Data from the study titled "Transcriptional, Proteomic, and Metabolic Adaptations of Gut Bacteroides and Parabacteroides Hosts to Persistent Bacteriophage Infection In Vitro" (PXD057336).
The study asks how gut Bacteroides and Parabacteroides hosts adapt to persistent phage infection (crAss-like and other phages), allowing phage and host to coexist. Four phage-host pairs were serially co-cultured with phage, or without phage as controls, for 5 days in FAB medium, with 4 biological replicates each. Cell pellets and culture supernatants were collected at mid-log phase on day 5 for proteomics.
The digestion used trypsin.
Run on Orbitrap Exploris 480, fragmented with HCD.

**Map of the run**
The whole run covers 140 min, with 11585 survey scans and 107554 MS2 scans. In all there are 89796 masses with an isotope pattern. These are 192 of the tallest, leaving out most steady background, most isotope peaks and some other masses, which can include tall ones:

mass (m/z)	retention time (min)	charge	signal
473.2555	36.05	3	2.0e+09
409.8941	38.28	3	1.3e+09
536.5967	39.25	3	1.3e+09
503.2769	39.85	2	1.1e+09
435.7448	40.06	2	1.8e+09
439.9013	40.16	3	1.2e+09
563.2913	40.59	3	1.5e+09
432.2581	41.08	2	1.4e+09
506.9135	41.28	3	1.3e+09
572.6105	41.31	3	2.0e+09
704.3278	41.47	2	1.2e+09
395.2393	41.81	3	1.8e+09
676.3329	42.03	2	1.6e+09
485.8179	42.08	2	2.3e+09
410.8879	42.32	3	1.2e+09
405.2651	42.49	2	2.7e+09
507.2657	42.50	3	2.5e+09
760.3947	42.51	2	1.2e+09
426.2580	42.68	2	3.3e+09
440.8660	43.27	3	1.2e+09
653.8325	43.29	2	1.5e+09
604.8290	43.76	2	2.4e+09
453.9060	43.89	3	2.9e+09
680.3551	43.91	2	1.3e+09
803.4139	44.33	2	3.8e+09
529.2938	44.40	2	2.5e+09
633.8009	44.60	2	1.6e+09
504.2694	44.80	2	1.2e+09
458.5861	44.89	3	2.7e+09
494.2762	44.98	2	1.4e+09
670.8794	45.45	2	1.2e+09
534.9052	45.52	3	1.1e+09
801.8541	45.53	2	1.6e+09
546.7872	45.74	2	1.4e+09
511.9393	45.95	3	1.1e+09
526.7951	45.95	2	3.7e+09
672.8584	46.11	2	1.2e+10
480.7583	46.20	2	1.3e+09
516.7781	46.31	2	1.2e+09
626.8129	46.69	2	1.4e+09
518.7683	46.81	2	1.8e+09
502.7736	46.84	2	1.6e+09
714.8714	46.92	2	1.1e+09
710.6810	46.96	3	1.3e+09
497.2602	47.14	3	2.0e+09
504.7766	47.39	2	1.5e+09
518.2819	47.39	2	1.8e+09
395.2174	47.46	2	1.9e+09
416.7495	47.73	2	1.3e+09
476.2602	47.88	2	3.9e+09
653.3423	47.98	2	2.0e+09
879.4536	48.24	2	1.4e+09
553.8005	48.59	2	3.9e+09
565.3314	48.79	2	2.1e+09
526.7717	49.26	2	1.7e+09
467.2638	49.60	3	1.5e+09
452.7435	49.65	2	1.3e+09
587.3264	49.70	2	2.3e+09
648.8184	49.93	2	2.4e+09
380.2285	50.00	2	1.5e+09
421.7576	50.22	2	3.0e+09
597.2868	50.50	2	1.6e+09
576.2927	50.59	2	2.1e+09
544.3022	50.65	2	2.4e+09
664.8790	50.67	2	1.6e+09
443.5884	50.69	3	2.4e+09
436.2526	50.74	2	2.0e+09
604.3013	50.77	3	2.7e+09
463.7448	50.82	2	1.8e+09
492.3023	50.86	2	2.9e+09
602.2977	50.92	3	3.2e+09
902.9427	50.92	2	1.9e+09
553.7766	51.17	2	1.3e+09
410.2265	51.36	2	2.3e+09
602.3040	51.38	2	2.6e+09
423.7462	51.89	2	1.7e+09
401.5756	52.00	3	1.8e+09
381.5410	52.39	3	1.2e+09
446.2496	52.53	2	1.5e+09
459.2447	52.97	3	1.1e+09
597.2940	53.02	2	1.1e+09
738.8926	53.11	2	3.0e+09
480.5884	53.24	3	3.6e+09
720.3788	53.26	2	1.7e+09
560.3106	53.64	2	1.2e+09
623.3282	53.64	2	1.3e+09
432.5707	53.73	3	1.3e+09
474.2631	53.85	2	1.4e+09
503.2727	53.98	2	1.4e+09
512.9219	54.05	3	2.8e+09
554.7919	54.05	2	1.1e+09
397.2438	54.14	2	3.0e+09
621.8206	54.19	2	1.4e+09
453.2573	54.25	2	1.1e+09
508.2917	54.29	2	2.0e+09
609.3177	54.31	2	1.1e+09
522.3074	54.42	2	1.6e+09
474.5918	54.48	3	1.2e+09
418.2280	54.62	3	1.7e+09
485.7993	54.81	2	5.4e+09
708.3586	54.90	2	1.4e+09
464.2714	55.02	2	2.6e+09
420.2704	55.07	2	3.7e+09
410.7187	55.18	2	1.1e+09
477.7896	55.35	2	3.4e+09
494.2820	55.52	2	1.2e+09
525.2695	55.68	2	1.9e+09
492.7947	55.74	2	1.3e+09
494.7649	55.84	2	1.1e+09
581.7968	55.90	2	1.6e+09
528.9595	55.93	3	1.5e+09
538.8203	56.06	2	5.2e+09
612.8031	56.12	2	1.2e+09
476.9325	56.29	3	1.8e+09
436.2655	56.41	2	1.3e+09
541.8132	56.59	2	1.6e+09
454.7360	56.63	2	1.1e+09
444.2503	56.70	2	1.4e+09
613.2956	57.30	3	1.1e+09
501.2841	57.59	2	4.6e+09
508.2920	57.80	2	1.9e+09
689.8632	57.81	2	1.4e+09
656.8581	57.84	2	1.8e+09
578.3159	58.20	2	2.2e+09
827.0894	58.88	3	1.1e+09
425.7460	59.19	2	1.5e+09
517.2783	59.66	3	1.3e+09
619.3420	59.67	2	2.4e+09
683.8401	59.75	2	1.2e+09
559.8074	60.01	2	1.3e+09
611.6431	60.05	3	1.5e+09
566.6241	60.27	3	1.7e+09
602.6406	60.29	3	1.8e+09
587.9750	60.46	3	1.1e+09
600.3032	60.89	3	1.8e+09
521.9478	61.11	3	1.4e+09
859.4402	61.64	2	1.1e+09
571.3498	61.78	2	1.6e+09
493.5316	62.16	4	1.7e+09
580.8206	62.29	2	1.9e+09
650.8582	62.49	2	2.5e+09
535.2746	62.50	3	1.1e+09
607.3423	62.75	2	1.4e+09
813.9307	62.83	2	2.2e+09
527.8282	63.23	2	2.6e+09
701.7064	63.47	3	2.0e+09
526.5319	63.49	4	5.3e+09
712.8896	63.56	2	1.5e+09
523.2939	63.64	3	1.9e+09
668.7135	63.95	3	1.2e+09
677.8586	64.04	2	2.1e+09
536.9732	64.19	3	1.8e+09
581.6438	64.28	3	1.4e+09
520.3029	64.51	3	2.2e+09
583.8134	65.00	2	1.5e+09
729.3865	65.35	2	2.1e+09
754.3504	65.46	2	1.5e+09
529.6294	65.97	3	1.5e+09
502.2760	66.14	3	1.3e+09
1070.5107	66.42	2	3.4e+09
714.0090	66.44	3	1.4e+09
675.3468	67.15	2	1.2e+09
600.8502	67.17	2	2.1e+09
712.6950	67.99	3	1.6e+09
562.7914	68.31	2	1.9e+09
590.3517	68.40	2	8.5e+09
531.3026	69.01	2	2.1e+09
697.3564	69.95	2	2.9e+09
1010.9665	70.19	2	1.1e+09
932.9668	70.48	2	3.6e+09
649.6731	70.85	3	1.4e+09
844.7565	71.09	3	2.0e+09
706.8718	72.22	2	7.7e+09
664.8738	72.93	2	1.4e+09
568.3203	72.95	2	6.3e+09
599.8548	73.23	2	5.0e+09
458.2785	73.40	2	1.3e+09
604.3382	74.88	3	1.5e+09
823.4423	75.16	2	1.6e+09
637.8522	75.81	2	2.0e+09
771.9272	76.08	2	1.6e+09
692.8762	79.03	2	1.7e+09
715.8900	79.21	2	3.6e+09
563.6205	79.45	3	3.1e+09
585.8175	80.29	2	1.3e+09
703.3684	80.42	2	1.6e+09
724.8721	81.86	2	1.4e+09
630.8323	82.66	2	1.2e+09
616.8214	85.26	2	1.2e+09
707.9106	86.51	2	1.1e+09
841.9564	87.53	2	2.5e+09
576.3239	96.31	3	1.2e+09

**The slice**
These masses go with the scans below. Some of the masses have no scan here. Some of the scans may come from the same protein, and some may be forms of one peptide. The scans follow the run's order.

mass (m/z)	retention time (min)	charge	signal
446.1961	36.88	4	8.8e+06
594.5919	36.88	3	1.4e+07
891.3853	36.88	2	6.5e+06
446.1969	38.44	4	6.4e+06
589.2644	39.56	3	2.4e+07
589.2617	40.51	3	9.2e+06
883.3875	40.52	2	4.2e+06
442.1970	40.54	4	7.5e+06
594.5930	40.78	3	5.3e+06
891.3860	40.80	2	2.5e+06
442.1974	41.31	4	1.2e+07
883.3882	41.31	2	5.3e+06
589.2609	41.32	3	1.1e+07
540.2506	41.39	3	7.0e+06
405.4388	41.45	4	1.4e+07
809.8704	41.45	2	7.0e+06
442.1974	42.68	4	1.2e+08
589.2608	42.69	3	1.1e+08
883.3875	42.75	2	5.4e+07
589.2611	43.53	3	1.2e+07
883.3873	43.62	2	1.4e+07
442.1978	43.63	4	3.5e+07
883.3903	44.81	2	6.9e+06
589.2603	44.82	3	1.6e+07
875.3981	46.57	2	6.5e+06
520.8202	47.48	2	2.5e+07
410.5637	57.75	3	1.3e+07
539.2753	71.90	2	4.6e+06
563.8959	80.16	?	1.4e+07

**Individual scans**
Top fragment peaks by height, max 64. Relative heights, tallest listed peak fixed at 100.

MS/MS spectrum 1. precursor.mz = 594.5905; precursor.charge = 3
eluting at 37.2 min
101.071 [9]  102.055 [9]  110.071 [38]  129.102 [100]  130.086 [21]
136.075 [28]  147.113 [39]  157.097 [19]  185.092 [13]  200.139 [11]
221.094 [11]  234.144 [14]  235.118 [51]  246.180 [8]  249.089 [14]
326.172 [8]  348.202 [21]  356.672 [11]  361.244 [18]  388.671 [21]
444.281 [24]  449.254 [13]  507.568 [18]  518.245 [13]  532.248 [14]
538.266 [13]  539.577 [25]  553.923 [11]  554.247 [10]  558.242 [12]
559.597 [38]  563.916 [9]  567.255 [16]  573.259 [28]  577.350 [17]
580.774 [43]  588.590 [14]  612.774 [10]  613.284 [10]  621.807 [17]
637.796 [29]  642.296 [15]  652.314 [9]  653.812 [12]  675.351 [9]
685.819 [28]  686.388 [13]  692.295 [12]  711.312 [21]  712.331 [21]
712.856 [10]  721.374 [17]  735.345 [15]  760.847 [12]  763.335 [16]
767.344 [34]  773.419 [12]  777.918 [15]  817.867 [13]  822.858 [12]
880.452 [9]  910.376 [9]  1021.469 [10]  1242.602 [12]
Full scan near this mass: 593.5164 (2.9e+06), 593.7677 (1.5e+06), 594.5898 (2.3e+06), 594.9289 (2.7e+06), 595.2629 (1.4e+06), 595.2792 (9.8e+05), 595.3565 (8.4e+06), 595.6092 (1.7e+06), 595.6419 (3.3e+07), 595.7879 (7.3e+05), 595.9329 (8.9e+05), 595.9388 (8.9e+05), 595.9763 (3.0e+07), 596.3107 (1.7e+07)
Possible peptides: {"M(ox)TYSHEVEHM(ox)C(cam)VVK": 0.99}
From: NIF system FeS cluster assembly NifU N-terminal domain-containing protein (HMPREF2531_00986, A0A139LRU6, Bacteroides intestinalis)
Ion assignments:
129.102 → y1-H2O
147.113 → y1
110.071 → Imm-H
767.344 → y12²⁺
136.075 → Imm-Y
685.819 → y11²⁺
573.259 → parent-CH4SO³⁺
130.086 → y1-NH3
642.296 → y10²⁺
735.345 → y12-CH4SO²⁺
249.089 → b2
588.590 → parent-H2O³⁺
185.092 → b2-CH4SO
817.867 → y13²⁺
653.812 → y11-CH4SO²⁺
221.094 → a2
652.314 → y5
102.055 → Imm-E
246.180 → y2

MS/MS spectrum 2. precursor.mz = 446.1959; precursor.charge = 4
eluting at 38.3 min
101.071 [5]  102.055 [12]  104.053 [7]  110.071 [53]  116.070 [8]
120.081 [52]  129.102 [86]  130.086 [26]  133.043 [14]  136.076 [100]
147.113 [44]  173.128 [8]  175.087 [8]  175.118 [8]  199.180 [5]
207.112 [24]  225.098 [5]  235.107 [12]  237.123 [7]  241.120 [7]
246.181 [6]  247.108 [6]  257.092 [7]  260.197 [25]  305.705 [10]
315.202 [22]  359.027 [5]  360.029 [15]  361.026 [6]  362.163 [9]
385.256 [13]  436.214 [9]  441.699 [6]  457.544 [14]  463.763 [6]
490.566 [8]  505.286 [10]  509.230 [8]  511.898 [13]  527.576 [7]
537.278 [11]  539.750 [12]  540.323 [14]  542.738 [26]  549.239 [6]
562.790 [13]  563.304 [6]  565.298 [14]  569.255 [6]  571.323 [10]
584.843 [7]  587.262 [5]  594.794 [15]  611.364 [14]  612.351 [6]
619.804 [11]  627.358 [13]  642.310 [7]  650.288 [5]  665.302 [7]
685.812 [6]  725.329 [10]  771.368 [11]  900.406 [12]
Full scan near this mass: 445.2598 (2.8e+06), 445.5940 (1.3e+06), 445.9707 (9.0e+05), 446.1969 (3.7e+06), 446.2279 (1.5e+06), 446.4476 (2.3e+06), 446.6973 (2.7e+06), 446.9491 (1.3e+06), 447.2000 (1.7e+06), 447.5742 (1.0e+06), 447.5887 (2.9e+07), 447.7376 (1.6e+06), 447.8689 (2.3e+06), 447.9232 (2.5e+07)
Same neutral mass as scan 1, in a different charge state. Shared peaks include scan 1's y1, y2 and y11²⁺.
Possible peptides: {"M(ox)TYSHEVEHM(ox)C(cam)VVK": 0.99}
From: NIF system FeS cluster assembly NifU N-terminal domain-containing protein (HMPREF2531_00986, A0A139LRU6, Bacteroides intestinalis)
Ion assignments:
136.076 → Imm-Y
129.102 → y1-H2O
110.071 → Imm-H
147.113 → y1
130.086 → y1-NH3
457.544 → y11³⁺
133.043 → Imm-C(cam)
511.898 → y12³⁺
900.406 → y7-H2O
102.055 → Imm-E
173.128 → y3²⁺
104.053 → Imm-M
246.181 → y2
441.699 → parent-H2O⁴⁺
685.812 → y11²⁺

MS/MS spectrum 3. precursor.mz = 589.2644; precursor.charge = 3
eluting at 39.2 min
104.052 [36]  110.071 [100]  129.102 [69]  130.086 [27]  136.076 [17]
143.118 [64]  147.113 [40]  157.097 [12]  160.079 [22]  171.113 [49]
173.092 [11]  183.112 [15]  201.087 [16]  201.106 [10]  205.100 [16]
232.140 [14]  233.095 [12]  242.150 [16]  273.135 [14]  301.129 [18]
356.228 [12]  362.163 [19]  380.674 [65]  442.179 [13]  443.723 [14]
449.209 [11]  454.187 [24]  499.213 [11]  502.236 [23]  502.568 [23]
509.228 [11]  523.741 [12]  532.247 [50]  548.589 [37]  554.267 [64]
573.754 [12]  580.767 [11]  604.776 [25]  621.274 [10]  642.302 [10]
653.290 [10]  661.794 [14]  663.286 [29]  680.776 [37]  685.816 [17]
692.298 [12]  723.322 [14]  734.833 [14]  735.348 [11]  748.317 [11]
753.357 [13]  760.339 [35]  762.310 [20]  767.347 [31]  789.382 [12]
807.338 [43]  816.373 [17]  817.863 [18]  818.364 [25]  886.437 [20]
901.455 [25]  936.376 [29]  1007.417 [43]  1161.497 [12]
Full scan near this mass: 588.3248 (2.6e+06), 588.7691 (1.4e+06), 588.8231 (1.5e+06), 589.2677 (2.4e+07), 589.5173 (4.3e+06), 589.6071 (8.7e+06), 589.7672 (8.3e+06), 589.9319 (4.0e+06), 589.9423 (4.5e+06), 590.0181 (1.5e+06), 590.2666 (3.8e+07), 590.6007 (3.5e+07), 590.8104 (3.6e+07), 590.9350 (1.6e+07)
Relative to scan 1, the neutral mass is about 15.98 Da lighter. The peaks in common include that scan's y1, y10²⁺, y11²⁺, y12²⁺ and y13²⁺.
Possible peptides: {"MTYSHEVEHM(ox)C(cam)VVK": 0.90}
From: NIF system FeS cluster assembly NifU N-terminal domain-containing protein (HMPREF2531_00986, A0A139LRU6, Bacteroides intestinalis)
Ion assignments:
110.071 → Imm-H
129.102 → y1-H2O
147.113 → y1
104.052 → Imm-M
767.347 → y12²⁺
130.086 → y1-NH3
818.364 → y13²⁺ iso1
817.863 → y13²⁺
685.816 → y11²⁺
136.076 → Imm-Y
205.100 → a2
233.095 → b2
789.382 → y6
735.348 → y12-CH4SO²⁺
642.302 → y10²⁺
Probably co-isolated: GLAEDATDEEK, 2+, precursor 589.26. Ions: b2 171.113, b3 242.150, y5 621.274, y7 807.338, y8 936.376, y9 1007.417

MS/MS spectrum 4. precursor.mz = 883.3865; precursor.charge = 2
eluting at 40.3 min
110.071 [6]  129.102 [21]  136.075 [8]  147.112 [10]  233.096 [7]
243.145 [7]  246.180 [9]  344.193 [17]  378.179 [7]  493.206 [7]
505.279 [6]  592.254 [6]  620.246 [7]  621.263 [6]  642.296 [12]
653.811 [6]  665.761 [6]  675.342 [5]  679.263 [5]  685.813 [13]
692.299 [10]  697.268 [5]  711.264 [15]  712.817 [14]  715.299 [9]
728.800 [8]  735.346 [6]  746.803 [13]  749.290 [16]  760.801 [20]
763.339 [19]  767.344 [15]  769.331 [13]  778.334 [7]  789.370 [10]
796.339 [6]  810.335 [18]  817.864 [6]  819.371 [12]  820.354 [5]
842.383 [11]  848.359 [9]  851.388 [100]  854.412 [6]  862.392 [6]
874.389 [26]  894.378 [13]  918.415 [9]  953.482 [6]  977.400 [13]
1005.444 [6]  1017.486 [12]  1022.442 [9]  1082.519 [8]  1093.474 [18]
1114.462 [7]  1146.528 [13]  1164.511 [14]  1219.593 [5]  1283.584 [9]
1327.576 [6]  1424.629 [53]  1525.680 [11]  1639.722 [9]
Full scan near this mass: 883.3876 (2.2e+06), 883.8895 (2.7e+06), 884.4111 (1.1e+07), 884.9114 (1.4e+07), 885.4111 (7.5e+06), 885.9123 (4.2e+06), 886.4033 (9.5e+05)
The same neutral mass as scan 3, at another charge. The peaks in common include that scan's b2, y1, y6, y10²⁺, y11²⁺, y12²⁺ and y13²⁺.
Possible peptides: {"MTYSHEVEHM(ox)C(cam)VVK": 0.99}
From: NIF system FeS cluster assembly NifU N-terminal domain-containing protein (HMPREF2531_00986, A0A139LRU6, Bacteroides intestinalis)
Ion assignments:
851.388 → parent-CH4SO²⁺
874.389 → parent-H2O²⁺
129.102 → y1-H2O
760.801 → b12²⁺
810.335 → b13²⁺
749.290 → b6
711.264 → b11²⁺
767.344 → y12²⁺
1146.528 → y9
977.400 → b8
685.813 → y11²⁺
642.296 → y10²⁺
1017.486 → y8
789.370 → y6
147.112 → y1
918.415 → y7
848.359 → b7
246.180 → y2
1283.584 → y10
136.075 → Imm-Y
1114.462 → b9
620.246 → b5
233.096 → b2
505.279 → y4
735.346 → y12-CH4SO²⁺
110.071 → Imm-H
854.412 → y7-CH4SO
817.864 → y13²⁺
953.482 → y8-CH4SO
592.254 → a5
653.811 → y11-CH4SO²⁺
1219.593 → y10-CH4SO

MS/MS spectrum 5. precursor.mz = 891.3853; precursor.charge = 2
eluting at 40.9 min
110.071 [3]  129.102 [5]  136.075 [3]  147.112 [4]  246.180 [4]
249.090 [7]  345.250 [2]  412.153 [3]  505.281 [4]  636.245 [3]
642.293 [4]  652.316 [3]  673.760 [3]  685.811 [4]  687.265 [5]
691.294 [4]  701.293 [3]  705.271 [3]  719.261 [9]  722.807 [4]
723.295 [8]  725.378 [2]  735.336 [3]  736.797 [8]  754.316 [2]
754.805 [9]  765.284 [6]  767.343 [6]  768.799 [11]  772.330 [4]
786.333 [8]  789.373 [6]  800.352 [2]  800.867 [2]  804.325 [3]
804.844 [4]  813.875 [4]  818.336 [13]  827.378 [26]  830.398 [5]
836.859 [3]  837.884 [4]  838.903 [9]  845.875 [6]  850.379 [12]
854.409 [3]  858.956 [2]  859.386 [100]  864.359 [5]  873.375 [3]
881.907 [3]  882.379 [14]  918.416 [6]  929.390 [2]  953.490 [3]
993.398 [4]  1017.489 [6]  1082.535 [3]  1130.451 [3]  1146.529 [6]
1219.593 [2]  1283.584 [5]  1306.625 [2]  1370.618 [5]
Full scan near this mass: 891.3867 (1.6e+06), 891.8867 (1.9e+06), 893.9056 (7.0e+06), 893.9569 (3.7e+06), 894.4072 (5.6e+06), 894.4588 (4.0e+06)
The same neutral mass as scan 2, in a different charge state, but 3 min later. Recurring here: that scan's y1, y2 and y11²⁺.
Possible peptides: {"M(ox)TYSHEVEHM(ox)C(cam)VVK": 0.99}
From: NIF system FeS cluster assembly NifU N-terminal domain-containing protein (HMPREF2531_00986, A0A139LRU6, Bacteroides intestinalis)
Ion assignments:
859.386 → parent-CH4SO²⁺
882.379 → parent-H2O²⁺
818.336 → b13²⁺
768.799 → b12²⁺
719.261 → b11²⁺
249.090 → b2
1146.529 → y9
1017.489 → y8
789.373 → y6
918.416 → y7
765.284 → b6
767.343 → y12²⁺
1283.584 → y10
129.102 → y1-H2O
1370.618 → y11
864.359 → b7
993.398 → b8
685.811 → y11²⁺
246.180 → y2
505.281 → y4
642.293 → y10²⁺
147.112 → y1
652.316 → y5
1082.535 → y9-CH4SO
636.245 → b5
412.153 → b3
701.293 → b6-CH4SO
1130.451 → b9
110.071 → Imm-H
953.490 → y8-CH4SO
136.075 → Imm-Y
1219.593 → y10-CH4SO
725.378 → y6-CH4SO
800.352 → b7-CH4SO
1306.625 → y11-CH4SO
345.250 → y3

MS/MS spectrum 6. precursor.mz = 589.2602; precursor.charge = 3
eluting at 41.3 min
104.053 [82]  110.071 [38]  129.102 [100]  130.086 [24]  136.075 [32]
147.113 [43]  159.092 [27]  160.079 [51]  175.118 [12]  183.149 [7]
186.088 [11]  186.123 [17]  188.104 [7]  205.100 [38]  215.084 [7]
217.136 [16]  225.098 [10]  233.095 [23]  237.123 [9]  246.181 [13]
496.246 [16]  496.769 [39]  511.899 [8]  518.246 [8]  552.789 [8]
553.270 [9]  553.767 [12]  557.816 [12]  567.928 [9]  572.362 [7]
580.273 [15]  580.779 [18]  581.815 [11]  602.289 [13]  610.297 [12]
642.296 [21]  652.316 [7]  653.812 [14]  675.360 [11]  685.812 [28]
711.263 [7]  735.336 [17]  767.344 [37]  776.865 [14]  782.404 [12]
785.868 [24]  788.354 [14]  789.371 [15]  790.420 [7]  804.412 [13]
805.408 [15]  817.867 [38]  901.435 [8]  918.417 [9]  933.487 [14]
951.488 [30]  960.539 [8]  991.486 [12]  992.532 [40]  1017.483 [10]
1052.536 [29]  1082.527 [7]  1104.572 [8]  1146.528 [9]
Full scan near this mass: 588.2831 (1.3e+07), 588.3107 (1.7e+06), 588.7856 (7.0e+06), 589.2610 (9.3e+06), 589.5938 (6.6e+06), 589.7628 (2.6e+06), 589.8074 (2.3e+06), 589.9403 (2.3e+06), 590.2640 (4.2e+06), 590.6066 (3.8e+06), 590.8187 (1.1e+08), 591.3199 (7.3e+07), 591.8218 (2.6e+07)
The same neutral mass as scan 4, at another charge. Shared peaks include that scan's y6, y7, y8, y9, y10²⁺, y11²⁺, y12²⁺ and y13²⁺.
Possible peptides: {"MTYSHEVEHM(ox)C(cam)VVK": 0.99}
From: NIF system FeS cluster assembly NifU N-terminal domain-containing protein (HMPREF2531_00986, A0A139LRU6, Bacteroides intestinalis)
Ion assignments:
129.102 → y1-H2O
104.053 → Imm-M
147.113 → y1
817.867 → y13²⁺
110.071 → Imm-H
205.100 → a2
767.344 → y12²⁺
136.075 → Imm-Y
685.812 → y11²⁺
130.086 → y1-NH3
785.868 → y13-CH4SO²⁺
233.095 → b2
642.296 → y10²⁺
789.371 → y6
653.812 → y11-CH4SO²⁺
246.181 → y2
610.297 → y10-CH4SO²⁺
1017.483 → y8
567.928 → parent-CH4SO³⁺
918.417 → y7
1146.528 → y9
511.899 → y12³⁺
215.084 → b2-H2O
711.263 → b11²⁺
652.316 → y5
1082.527 → y9-CH4SO

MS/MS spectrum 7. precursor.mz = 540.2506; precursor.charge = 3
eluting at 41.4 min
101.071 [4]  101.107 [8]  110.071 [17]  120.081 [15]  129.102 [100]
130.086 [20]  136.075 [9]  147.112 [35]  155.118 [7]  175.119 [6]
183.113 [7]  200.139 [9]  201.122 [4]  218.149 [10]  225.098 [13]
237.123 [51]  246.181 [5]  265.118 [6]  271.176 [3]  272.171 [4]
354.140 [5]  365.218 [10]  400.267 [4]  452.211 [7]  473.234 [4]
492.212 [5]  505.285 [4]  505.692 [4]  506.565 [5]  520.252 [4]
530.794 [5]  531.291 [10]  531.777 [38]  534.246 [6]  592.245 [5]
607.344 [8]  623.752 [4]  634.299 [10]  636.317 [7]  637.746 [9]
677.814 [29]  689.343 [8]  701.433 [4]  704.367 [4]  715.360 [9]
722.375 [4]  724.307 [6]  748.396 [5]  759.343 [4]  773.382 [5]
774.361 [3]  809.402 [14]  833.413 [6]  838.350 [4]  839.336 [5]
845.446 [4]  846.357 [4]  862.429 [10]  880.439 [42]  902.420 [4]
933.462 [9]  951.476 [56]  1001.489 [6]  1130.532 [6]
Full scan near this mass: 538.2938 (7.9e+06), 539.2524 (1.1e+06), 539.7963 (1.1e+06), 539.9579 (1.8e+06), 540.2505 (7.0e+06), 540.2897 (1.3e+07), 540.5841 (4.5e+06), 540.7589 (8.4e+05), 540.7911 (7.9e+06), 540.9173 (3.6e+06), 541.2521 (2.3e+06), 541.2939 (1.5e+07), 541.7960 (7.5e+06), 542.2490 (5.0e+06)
Against scan 4, this peptide measures about 147.03 Da lighter. Recurring here: scan 4's y1, y2 and y4. Moved by the same mass, divided by the ion's charge: that scan's b11²⁺ to 637.746 (b10²⁺ here).
Possible peptides: {"TYSHEVEHMC(cam)VVK": 0.99}
From: NIF system FeS cluster assembly NifU N-terminal domain-containing protein (HMPREF2531_00986, A0A139LRU6, Bacteroides intestinalis)
Ion assignments:
129.102 → y1-H2O
237.123 → a2
147.112 → y1
677.814 → y11²⁺
130.086 → y1-NH3
110.071 → Imm-H
634.299 → y10²⁺
637.746 → b10²⁺
136.075 → Imm-Y
101.107 → Imm-K
452.211 → y11³⁺
636.317 → y5
265.118 → b2
1130.532 → y9
1001.489 → y8
534.246 → parent-H2O³⁺
506.565 → y12³⁺
492.212 → b8²⁺
354.140 → int(SHE)
246.181 → y2
773.382 → y6
759.343 → y12²⁺
505.285 → y4
902.420 → y7
846.357 → b7
Probably co-isolated: KAASDLEFAK, 2+, precursor 540.29. Ions: b2 200.139, y2 218.149, b3 271.176, y3 365.218, b5 473.234, y5 607.344, b7 715.360, y6 722.375, y7 809.402, b8 862.429, y8 880.439, b9 933.462, y9 951.476

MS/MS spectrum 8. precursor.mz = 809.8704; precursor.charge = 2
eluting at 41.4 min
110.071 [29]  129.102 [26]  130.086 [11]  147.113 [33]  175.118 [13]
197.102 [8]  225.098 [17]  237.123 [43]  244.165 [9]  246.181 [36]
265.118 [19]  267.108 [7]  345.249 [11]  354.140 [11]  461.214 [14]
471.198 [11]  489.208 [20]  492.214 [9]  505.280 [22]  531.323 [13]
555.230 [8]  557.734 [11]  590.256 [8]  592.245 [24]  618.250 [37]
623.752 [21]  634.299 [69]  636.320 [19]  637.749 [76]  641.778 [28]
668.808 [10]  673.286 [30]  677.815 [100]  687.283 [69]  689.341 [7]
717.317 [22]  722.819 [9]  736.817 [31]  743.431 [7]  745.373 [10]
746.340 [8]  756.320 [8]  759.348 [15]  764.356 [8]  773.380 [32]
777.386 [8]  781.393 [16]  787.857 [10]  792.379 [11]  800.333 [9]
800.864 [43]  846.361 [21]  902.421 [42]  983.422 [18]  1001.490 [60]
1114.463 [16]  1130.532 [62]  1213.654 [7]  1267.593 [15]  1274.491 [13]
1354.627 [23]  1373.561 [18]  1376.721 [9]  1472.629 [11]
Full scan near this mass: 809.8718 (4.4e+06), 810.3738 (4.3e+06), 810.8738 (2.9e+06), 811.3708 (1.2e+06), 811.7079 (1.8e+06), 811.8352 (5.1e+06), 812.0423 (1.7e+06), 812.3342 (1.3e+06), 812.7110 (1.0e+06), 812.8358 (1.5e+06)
The same neutral mass as scan 7, in a different charge state and at about the same time. The peaks in common include that scan's y5, y6, y7, y8, y9, y10²⁺, y11²⁺ and y12²⁺.
Possible peptides: {"TYSHEVEHMC(cam)VVK": 0.99}
From: NIF system FeS cluster assembly NifU N-terminal domain-containing protein (HMPREF2531_00986, A0A139LRU6, Bacteroides intestinalis)
Ion assignments:
677.815 → y11²⁺
637.749 → b10²⁺
634.299 → y10²⁺
687.283 → b11²⁺
1130.532 → y9
1001.490 → y8
237.123 → a2
800.864 → parent-H2O²⁺
902.421 → y7
618.250 → b5
246.181 → y2
147.113 → y1
773.380 → y6
736.817 → b12²⁺
110.071 → Imm-H
129.102 → y1-H2O
1354.627 → y11
717.317 → b6
505.280 → y4
846.361 → b7
489.208 → b4
265.118 → b2
636.320 → y5
1373.561 → b11
983.422 → b8
225.098 → int(SH)
1114.463 → b9
759.348 → y12²⁺
1267.593 → y10
461.214 → a4
1274.491 → b10
354.140 → int(SHE)
471.198 → b4-H2O
1472.629 → b12
557.734 → b9²⁺
345.249 → y3
130.086 → y1-NH3
668.808 → y11-H2O²⁺
492.214 → b8²⁺
197.102 → int(SH-CO)
590.256 → a5
267.108 → int(HE)

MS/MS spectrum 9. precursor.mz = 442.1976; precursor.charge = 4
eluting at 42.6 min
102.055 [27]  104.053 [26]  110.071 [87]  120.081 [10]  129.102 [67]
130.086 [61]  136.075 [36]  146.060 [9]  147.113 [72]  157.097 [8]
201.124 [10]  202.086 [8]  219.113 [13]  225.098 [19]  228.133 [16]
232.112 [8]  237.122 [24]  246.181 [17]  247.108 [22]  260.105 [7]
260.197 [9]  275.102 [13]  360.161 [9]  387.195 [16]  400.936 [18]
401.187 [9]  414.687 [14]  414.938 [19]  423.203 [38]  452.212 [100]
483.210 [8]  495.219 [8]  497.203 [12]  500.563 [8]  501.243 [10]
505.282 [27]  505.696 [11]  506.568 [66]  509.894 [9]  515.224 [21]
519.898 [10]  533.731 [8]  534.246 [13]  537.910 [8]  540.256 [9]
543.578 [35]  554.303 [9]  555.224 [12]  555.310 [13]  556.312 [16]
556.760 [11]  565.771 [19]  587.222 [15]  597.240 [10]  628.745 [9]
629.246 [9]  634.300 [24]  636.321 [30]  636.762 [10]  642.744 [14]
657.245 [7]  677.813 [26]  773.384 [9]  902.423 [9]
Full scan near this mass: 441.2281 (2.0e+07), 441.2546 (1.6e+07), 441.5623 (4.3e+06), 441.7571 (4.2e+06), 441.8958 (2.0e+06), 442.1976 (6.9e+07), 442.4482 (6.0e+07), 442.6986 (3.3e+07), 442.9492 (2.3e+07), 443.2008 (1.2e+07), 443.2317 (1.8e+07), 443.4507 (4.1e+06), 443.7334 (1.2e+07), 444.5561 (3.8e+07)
Same neutral mass as scan 4, in a different charge state, but 2 min later. A modification may sit on another residue here, which would move the fragments between the two sites. Recurring here: that scan's y1, y2 and y4.
Possible peptides: {"M(ox)TYSHEVEHMC(cam)VVK": 0.99}
From: NIF system FeS cluster assembly NifU N-terminal domain-containing protein (HMPREF2531_00986, A0A139LRU6, Bacteroides intestinalis)
Ion assignments:
452.212 → y11³⁺
110.071 → Imm-H
147.113 → y1
129.102 → y1-H2O
506.568 → y12³⁺
130.086 → y1-NH3
423.203 → y10³⁺
136.075 → Imm-Y
636.321 → y5
505.282 → y4
102.055 → Imm-E
677.813 → y11²⁺
104.053 → Imm-M
634.300 → y10²⁺
225.098 → int(SH)
565.771 → y9²⁺
246.181 → y2
387.195 → y6²⁺
497.203 → b8²⁺
556.760 → y9-H2O²⁺
501.243 → y8²⁺
773.384 → y6
540.256 → y13³⁺
902.423 → y7
232.112 → int(C(cam)V-CO)
495.219 → int(HEVE)
260.105 → int(C(cam)V)

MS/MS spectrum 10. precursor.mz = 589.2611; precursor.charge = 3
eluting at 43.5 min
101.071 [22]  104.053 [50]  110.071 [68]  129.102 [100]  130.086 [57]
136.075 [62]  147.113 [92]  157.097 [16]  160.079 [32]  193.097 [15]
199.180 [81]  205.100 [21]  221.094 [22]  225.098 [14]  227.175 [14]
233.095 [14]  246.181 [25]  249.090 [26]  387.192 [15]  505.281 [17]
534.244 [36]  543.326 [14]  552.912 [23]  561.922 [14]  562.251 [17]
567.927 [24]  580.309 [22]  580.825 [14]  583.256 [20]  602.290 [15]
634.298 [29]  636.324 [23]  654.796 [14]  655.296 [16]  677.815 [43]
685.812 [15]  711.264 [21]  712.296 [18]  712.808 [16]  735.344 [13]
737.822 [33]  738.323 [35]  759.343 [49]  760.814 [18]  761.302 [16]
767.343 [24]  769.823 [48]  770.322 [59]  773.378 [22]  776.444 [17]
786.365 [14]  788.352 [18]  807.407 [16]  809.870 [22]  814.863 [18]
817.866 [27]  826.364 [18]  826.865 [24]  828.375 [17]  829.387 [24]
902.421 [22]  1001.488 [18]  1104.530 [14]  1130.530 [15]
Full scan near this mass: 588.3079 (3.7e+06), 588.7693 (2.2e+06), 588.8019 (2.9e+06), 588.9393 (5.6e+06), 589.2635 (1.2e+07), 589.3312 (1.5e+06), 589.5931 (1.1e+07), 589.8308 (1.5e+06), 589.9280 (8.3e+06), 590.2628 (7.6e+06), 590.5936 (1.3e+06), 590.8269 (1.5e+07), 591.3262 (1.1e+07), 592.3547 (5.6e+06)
The same neutral mass as scan 9, in a different charge state. Recurring here: that scan's y2, y4, y5, y6, y6²⁺, y7, y10²⁺ and y11²⁺.
Possible peptides: {"M(ox)TYSHEVEHMC(cam)VVK": 0.99}
From: NIF system FeS cluster assembly NifU N-terminal domain-containing protein (HMPREF2531_00986, A0A139LRU6, Bacteroides intestinalis)
Ion assignments:
129.102 → y1-H2O
147.113 → y1
110.071 → Imm-H
136.075 → Imm-Y
130.086 → y1-NH3
104.053 → Imm-M
759.343 → y12²⁺
677.815 → y11²⁺
634.298 → y10²⁺
249.090 → b2
246.181 → y2
567.927 → parent-CH4SO³⁺
636.324 → y5
773.378 → y6
902.421 → y7
221.094 → a2
809.870 → y13²⁺
711.264 → b11²⁺
583.256 → parent-H2O³⁺
1001.488 → y8
505.281 → y4
1130.530 → y9
387.192 → y6²⁺
225.098 → int(SH)

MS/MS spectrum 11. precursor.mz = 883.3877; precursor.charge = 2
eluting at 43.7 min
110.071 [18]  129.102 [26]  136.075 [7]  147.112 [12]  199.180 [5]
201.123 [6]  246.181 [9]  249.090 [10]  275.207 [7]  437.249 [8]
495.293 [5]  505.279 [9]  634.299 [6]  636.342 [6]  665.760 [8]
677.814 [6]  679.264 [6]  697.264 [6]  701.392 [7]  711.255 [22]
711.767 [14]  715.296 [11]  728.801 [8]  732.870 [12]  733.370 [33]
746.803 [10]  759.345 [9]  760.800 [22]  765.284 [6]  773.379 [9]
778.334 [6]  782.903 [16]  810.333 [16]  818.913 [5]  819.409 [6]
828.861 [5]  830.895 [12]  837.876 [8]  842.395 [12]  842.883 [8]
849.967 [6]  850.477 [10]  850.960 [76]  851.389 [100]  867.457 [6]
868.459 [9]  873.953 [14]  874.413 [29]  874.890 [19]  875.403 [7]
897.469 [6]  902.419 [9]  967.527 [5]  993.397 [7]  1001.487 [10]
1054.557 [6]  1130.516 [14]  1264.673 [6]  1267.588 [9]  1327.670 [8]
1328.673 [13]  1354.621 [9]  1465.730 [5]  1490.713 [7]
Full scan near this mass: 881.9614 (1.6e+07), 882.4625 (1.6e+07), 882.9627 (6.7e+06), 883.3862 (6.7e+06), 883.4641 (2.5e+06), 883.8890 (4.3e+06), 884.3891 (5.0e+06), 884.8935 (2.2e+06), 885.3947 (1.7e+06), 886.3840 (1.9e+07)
Same neutral mass as scan 9, in a different charge state. The peaks in common include that scan's y1, y2, y4, y6, y7, y10²⁺ and y11²⁺.
Possible peptides: {"M(ox)TYSHEVEHMC(cam)VVK": 0.99}
From: NIF system FeS cluster assembly NifU N-terminal domain-containing protein (HMPREF2531_00986, A0A139LRU6, Bacteroides intestinalis)
Ion assignments:
851.389 → parent-CH4SO²⁺
129.102 → y1-H2O
760.800 → b12²⁺
110.071 → Imm-H
810.333 → b13²⁺
147.112 → y1
1001.487 → y8
249.090 → b2
773.379 → y6
759.345 → y12²⁺
246.181 → y2
902.419 → y7
1354.621 → y11
1267.588 → y10
505.279 → y4
136.075 → Imm-Y
993.397 → b8
634.299 → y10²⁺
677.814 → y11²⁺
765.284 → b6

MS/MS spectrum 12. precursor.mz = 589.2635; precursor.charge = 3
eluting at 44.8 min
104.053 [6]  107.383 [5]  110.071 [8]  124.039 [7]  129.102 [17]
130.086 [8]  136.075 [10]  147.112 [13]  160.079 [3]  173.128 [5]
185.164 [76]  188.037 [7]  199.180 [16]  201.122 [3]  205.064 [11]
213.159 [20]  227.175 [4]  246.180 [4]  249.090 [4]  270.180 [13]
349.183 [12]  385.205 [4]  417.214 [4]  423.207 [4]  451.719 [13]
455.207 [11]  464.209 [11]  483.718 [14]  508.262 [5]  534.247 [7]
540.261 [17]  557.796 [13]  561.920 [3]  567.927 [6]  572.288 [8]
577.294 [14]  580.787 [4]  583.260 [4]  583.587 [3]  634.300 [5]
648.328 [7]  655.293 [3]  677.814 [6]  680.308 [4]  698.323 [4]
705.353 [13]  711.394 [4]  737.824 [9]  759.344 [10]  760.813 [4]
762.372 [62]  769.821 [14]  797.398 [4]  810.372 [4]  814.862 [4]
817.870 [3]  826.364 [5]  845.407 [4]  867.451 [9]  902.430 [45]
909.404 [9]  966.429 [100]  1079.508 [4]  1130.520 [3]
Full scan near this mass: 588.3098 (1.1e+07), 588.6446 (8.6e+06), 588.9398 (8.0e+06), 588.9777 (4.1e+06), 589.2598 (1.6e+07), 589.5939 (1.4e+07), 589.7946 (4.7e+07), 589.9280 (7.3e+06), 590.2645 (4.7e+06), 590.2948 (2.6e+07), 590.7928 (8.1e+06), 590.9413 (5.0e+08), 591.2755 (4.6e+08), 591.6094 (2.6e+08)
Same precursor as scan 10. Shared peaks include scan 10's b2, y1, y2, y7, y9, y10²⁺, y11²⁺ and y12²⁺.
Possible peptides: {"M(ox)TYSHEVEHMC(cam)VVK": 0.99}
From: NIF system FeS cluster assembly NifU N-terminal domain-containing protein (HMPREF2531_00986, A0A139LRU6, Bacteroides intestinalis)
Ion assignments:
902.430 → y7
129.102 → y1-H2O
147.112 → y1
451.719 → y7²⁺
759.344 → y12²⁺
136.075 → Imm-Y
110.071 → Imm-H
130.086 → y1-NH3
567.927 → parent-CH4SO³⁺
104.053 → Imm-M
677.814 → y11²⁺
173.128 → y3²⁺
634.300 → y10²⁺
760.813 → b12²⁺
246.180 → y2
249.090 → b2
583.260 → parent-H2O³⁺
583.587 → parent-NH3³⁺
1130.520 → y9
Probably co-isolated: VIGM(ox)GGALDSSR, 2+, precursor 589.79. Ions: b2 213.159, b3 270.180, y3 349.183, b4 417.214, y4 464.209, y5 577.294, y6 648.328, y7 705.353, y8 762.372, y9 909.404, y10 966.429, y11 1079.508

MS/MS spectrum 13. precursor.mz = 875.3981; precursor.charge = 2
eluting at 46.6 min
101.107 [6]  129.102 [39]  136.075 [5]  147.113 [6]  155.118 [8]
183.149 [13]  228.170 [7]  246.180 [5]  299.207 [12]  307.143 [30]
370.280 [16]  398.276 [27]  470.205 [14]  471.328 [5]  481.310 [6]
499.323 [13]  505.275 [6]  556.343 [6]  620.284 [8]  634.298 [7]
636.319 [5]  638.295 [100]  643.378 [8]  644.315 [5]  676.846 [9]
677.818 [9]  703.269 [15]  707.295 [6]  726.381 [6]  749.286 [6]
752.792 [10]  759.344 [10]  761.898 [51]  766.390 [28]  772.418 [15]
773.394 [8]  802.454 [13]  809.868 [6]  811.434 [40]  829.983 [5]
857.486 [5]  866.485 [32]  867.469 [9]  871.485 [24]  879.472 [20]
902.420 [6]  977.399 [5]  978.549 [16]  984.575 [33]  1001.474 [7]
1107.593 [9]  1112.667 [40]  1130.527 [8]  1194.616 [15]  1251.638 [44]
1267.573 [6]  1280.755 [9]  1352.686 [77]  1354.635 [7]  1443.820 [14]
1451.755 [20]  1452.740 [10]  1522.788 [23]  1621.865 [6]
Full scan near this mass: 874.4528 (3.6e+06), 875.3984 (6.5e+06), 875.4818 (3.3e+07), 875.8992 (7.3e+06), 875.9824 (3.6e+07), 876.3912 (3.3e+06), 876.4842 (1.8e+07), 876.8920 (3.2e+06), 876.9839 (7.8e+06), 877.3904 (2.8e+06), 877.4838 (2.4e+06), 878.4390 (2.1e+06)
Against scan 4, the neutral mass is about 15.98 Da lighter. The peaks in common include scan 4's b6, b8, y1, y2 and y4. Shifted by that mass, divided by the ion's charge: that scan's b11²⁺ to 703.269, y7 to 902.420, y9 to 1130.527, y10²⁺ to 634.298, y11²⁺ to 677.818.
Possible peptides: {"MTYSHEVEHMC(cam)VVK": 0.90}
From: NIF system FeS cluster assembly NifU N-terminal domain-containing protein (HMPREF2531_00986, A0A139LRU6, Bacteroides intestinalis)
Ion assignments:
129.102 → y1-H2O
703.269 → b11²⁺
759.344 → y12²⁺
752.792 → b12²⁺
677.818 → y11²⁺
1130.527 → y9
634.298 → y10²⁺
1354.635 → y11
1001.474 → y8
902.420 → y7
749.286 → b6
147.113 → y1
101.107 → Imm-K
1267.573 → y10
809.868 → y13²⁺
505.275 → y4
246.180 → y2
636.319 → y5
977.399 → b8
136.075 → Imm-Y
Probably co-isolated: KVAVTGSEVLKPAYC(cam)K, 2+, precursor 875.48. Ions: b2 228.170, b3 299.207, y2 307.143, b4 398.276, y3 470.205, b5 499.323, b6 556.343, y5 638.295, b7 643.378, y6 766.390, b8 772.418, b9 871.485, y7 879.472, b10 984.575, b11 1112.667, y10 1194.616, y11 1251.638, b13 1280.755, y12 1352.686, b14 1443.820, y13 1451.755, y14 1522.788, y15 1621.865

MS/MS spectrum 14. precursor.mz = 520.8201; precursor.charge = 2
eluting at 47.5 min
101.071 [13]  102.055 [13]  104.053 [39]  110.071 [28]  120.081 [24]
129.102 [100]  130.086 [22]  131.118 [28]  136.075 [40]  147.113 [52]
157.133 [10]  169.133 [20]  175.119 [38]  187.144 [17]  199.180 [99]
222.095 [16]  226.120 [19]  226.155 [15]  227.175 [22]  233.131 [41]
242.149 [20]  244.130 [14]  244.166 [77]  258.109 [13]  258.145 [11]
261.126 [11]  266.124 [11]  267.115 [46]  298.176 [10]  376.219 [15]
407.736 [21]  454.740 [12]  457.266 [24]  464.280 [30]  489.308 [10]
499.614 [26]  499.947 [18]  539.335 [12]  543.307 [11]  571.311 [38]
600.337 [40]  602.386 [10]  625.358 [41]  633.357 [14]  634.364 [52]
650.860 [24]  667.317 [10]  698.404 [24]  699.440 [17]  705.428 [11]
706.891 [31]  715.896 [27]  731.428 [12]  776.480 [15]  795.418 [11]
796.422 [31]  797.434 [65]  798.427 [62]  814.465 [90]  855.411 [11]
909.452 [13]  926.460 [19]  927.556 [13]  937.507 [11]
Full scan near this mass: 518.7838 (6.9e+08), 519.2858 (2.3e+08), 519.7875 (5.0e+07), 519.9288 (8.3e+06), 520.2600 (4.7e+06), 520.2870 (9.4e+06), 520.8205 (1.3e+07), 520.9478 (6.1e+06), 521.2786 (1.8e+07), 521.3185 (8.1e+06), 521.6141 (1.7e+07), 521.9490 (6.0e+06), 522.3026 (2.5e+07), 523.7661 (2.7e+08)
Possible peptides: {"LIDKVEVPK": 0.99}
From: MoxR family ATPase (DWX27_09740, A0AAQ0LNY2, Bacteroides intestinalis)
Ion assignments:
129.102 → y1-H2O
199.180 → a2
814.465 → y7
244.166 → y2
797.434 → y7-NH3
147.113 → y1
464.280 → y8²⁺
698.404 → b6
227.175 → b2
130.086 → y1-NH3
407.736 → y7²⁺
699.440 → y6
226.155 → y2-H2O
927.556 → y8
102.055 → Imm-E

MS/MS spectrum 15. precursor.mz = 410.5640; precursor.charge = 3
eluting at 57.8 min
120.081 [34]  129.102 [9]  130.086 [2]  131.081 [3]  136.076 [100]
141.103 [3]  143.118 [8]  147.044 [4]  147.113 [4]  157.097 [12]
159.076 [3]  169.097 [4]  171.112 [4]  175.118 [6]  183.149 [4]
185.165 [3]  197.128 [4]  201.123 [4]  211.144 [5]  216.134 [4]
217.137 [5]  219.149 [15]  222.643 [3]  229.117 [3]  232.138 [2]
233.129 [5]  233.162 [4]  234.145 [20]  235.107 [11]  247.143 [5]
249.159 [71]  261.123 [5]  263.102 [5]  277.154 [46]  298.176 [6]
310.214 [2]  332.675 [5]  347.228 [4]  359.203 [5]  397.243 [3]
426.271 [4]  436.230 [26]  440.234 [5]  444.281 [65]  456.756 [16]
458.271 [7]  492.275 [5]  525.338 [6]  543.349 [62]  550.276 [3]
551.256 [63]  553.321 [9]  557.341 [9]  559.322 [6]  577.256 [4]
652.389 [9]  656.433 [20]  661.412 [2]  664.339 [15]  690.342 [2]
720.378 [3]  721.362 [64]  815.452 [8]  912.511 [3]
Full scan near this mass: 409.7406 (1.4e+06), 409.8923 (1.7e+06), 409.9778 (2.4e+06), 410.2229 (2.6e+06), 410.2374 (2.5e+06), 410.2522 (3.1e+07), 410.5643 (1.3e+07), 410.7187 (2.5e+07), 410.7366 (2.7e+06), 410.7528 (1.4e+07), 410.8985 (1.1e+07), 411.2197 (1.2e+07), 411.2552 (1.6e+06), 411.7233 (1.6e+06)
Possible peptides: {"FVAPYVLQHR": 0.99}
From: MoxR family ATPase (DWX27_09740, A0AAQ0LNY2, Bacteroides intestinalis)
Ion assignments:
136.076 → Imm-Y
120.081 → Imm-F
456.756 → y7²⁺
219.149 → a2
652.389 → y5
553.321 → y4
815.452 → y6
175.118 → y1
492.275 → y8²⁺
440.234 → y3
247.143 → b2
912.511 → y7
Probably co-isolated: YLVPLSK, 2+, precursor 410.25. Ions: y1 147.113, y2 234.145, b2 277.154, y3 347.228, y4 444.281, y5 543.349, y6 656.433

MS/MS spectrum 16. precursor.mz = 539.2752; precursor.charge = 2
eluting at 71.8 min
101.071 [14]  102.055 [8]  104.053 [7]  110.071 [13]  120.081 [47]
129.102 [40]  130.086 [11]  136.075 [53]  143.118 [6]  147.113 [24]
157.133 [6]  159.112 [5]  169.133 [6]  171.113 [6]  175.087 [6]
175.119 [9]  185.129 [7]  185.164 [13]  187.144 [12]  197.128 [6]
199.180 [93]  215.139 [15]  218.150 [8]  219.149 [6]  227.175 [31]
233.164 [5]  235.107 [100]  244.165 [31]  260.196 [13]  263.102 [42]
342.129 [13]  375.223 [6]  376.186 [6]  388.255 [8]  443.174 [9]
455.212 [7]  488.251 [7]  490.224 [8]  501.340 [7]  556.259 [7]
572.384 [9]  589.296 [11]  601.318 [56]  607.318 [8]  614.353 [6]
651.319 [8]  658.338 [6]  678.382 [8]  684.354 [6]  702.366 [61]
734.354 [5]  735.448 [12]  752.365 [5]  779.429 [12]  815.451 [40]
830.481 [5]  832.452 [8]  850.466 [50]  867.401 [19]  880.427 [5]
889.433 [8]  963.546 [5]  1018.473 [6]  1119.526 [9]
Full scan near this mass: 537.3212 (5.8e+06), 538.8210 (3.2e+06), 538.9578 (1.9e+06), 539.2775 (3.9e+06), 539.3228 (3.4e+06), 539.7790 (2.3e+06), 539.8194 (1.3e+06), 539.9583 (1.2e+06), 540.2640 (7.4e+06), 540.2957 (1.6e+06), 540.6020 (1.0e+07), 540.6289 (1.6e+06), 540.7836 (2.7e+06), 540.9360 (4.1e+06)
Possible peptides: {"DFITPEDIK": 0.99}
From: MoxR family ATPase (DWX27_09740, A0AAQ0LNY2, Bacteroides intestinalis)
Ion assignments:
235.107 → a2
702.366 → y6
601.318 → y5
120.081 → Imm-F
263.102 → b2
129.102 → y1-H2O
815.451 → y7
147.113 → y1
260.196 → y2
342.129 → int(PED)
130.086 → y1-NH3
443.174 → int(TPED)
102.055 → Imm-E
455.212 → int(PEDI)
375.223 → y3
376.186 → b3
684.354 → y6-H2O
Probably co-isolated: KMDLYTQYAIAVAK, 3+, precursor 538.96. Ions: y2 218.150, y4 388.255, b4 488.251, y5 501.340, b5 651.319, b6 752.365, b7 880.427

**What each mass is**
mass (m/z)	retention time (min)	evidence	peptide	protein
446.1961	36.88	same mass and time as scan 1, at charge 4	M(ox)TYSHEVEHM(ox)C(cam)VVK	NIF system FeS cluster assembly NifU N-terminal domain-containing protein (A0A139LRU6)
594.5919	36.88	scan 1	M(ox)TYSHEVEHM(ox)C(cam)VVK	NIF system FeS cluster assembly NifU N-terminal domain-containing protein (A0A139LRU6)
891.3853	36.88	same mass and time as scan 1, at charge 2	M(ox)TYSHEVEHM(ox)C(cam)VVK	NIF system FeS cluster assembly NifU N-terminal domain-containing protein (A0A139LRU6)
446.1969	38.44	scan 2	M(ox)TYSHEVEHM(ox)C(cam)VVK	NIF system FeS cluster assembly NifU N-terminal domain-containing protein (A0A139LRU6)
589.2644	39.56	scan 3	MTYSHEVEHM(ox)C(cam)VVK	NIF system FeS cluster assembly NifU N-terminal domain-containing protein (A0A139LRU6)
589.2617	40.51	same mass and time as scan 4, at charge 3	MTYSHEVEHM(ox)C(cam)VVK	NIF system FeS cluster assembly NifU N-terminal domain-containing protein (A0A139LRU6)
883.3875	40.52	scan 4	MTYSHEVEHM(ox)C(cam)VVK	NIF system FeS cluster assembly NifU N-terminal domain-containing protein (A0A139LRU6)
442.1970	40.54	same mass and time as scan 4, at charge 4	MTYSHEVEHM(ox)C(cam)VVK	NIF system FeS cluster assembly NifU N-terminal domain-containing protein (A0A139LRU6)
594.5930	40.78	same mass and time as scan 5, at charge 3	M(ox)TYSHEVEHM(ox)C(cam)VVK	NIF system FeS cluster assembly NifU N-terminal domain-containing protein (A0A139LRU6)
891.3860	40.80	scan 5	M(ox)TYSHEVEHM(ox)C(cam)VVK	NIF system FeS cluster assembly NifU N-terminal domain-containing protein (A0A139LRU6)
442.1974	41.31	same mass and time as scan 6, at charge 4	MTYSHEVEHM(ox)C(cam)VVK	NIF system FeS cluster assembly NifU N-terminal domain-containing protein (A0A139LRU6)
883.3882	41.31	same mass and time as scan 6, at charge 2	MTYSHEVEHM(ox)C(cam)VVK	NIF system FeS cluster assembly NifU N-terminal domain-containing protein (A0A139LRU6)
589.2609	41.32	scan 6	MTYSHEVEHM(ox)C(cam)VVK	NIF system FeS cluster assembly NifU N-terminal domain-containing protein (A0A139LRU6)
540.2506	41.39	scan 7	TYSHEVEHMC(cam)VVK	NIF system FeS cluster assembly NifU N-terminal domain-containing protein (A0A139LRU6)
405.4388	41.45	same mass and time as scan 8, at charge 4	TYSHEVEHMC(cam)VVK	NIF system FeS cluster assembly NifU N-terminal domain-containing protein (A0A139LRU6)
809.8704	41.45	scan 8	TYSHEVEHMC(cam)VVK	NIF system FeS cluster assembly NifU N-terminal domain-containing protein (A0A139LRU6)
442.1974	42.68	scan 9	M(ox)TYSHEVEHMC(cam)VVK	NIF system FeS cluster assembly NifU N-terminal domain-containing protein (A0A139LRU6)
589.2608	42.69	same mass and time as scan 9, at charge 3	M(ox)TYSHEVEHMC(cam)VVK	NIF system FeS cluster assembly NifU N-terminal domain-containing protein (A0A139LRU6)
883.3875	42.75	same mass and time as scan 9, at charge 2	M(ox)TYSHEVEHMC(cam)VVK	NIF system FeS cluster assembly NifU N-terminal domain-containing protein (A0A139LRU6)
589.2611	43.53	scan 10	M(ox)TYSHEVEHMC(cam)VVK	NIF system FeS cluster assembly NifU N-terminal domain-containing protein (A0A139LRU6)
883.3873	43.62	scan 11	M(ox)TYSHEVEHMC(cam)VVK	NIF system FeS cluster assembly NifU N-terminal domain-containing protein (A0A139LRU6)
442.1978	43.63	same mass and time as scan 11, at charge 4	M(ox)TYSHEVEHMC(cam)VVK	NIF system FeS cluster assembly NifU N-terminal domain-containing protein (A0A139LRU6)
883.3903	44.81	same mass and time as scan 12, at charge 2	M(ox)TYSHEVEHMC(cam)VVK	NIF system FeS cluster assembly NifU N-terminal domain-containing protein (A0A139LRU6)
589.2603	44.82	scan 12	M(ox)TYSHEVEHMC(cam)VVK	NIF system FeS cluster assembly NifU N-terminal domain-containing protein (A0A139LRU6)
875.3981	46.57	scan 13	MTYSHEVEHMC(cam)VVK	NIF system FeS cluster assembly NifU N-terminal domain-containing protein (A0A139LRU6)
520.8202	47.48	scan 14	LIDKVEVPK	MoxR family ATPase (A0AAQ0LNY2)
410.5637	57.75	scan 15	FVAPYVLQHR	MoxR family ATPase (A0AAQ0LNY2)
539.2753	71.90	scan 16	DFITPEDIK	MoxR family ATPase (A0AAQ0LNY2)
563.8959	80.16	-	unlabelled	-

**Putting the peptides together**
- Scans 1, 2, 3, 4, 5, 6, 7, 8, 9, 10, 11, 12 and 13: 2 peptides of NIF system FeS cluster assembly NifU N-terminal domain-containing protein (HMPREF2531_00986, A0A139LRU6, Bacteroides intestinalis). These scans cover residues 1-14 of its 233 residues.
- Scans 14, 15 and 16: 3 peptides of MoxR family ATPase (DWX27_09740, A0AAQ0LNY2, Bacteroides intestinalis). These scans cover residues 277-295 and 316-324 of its 324 residues.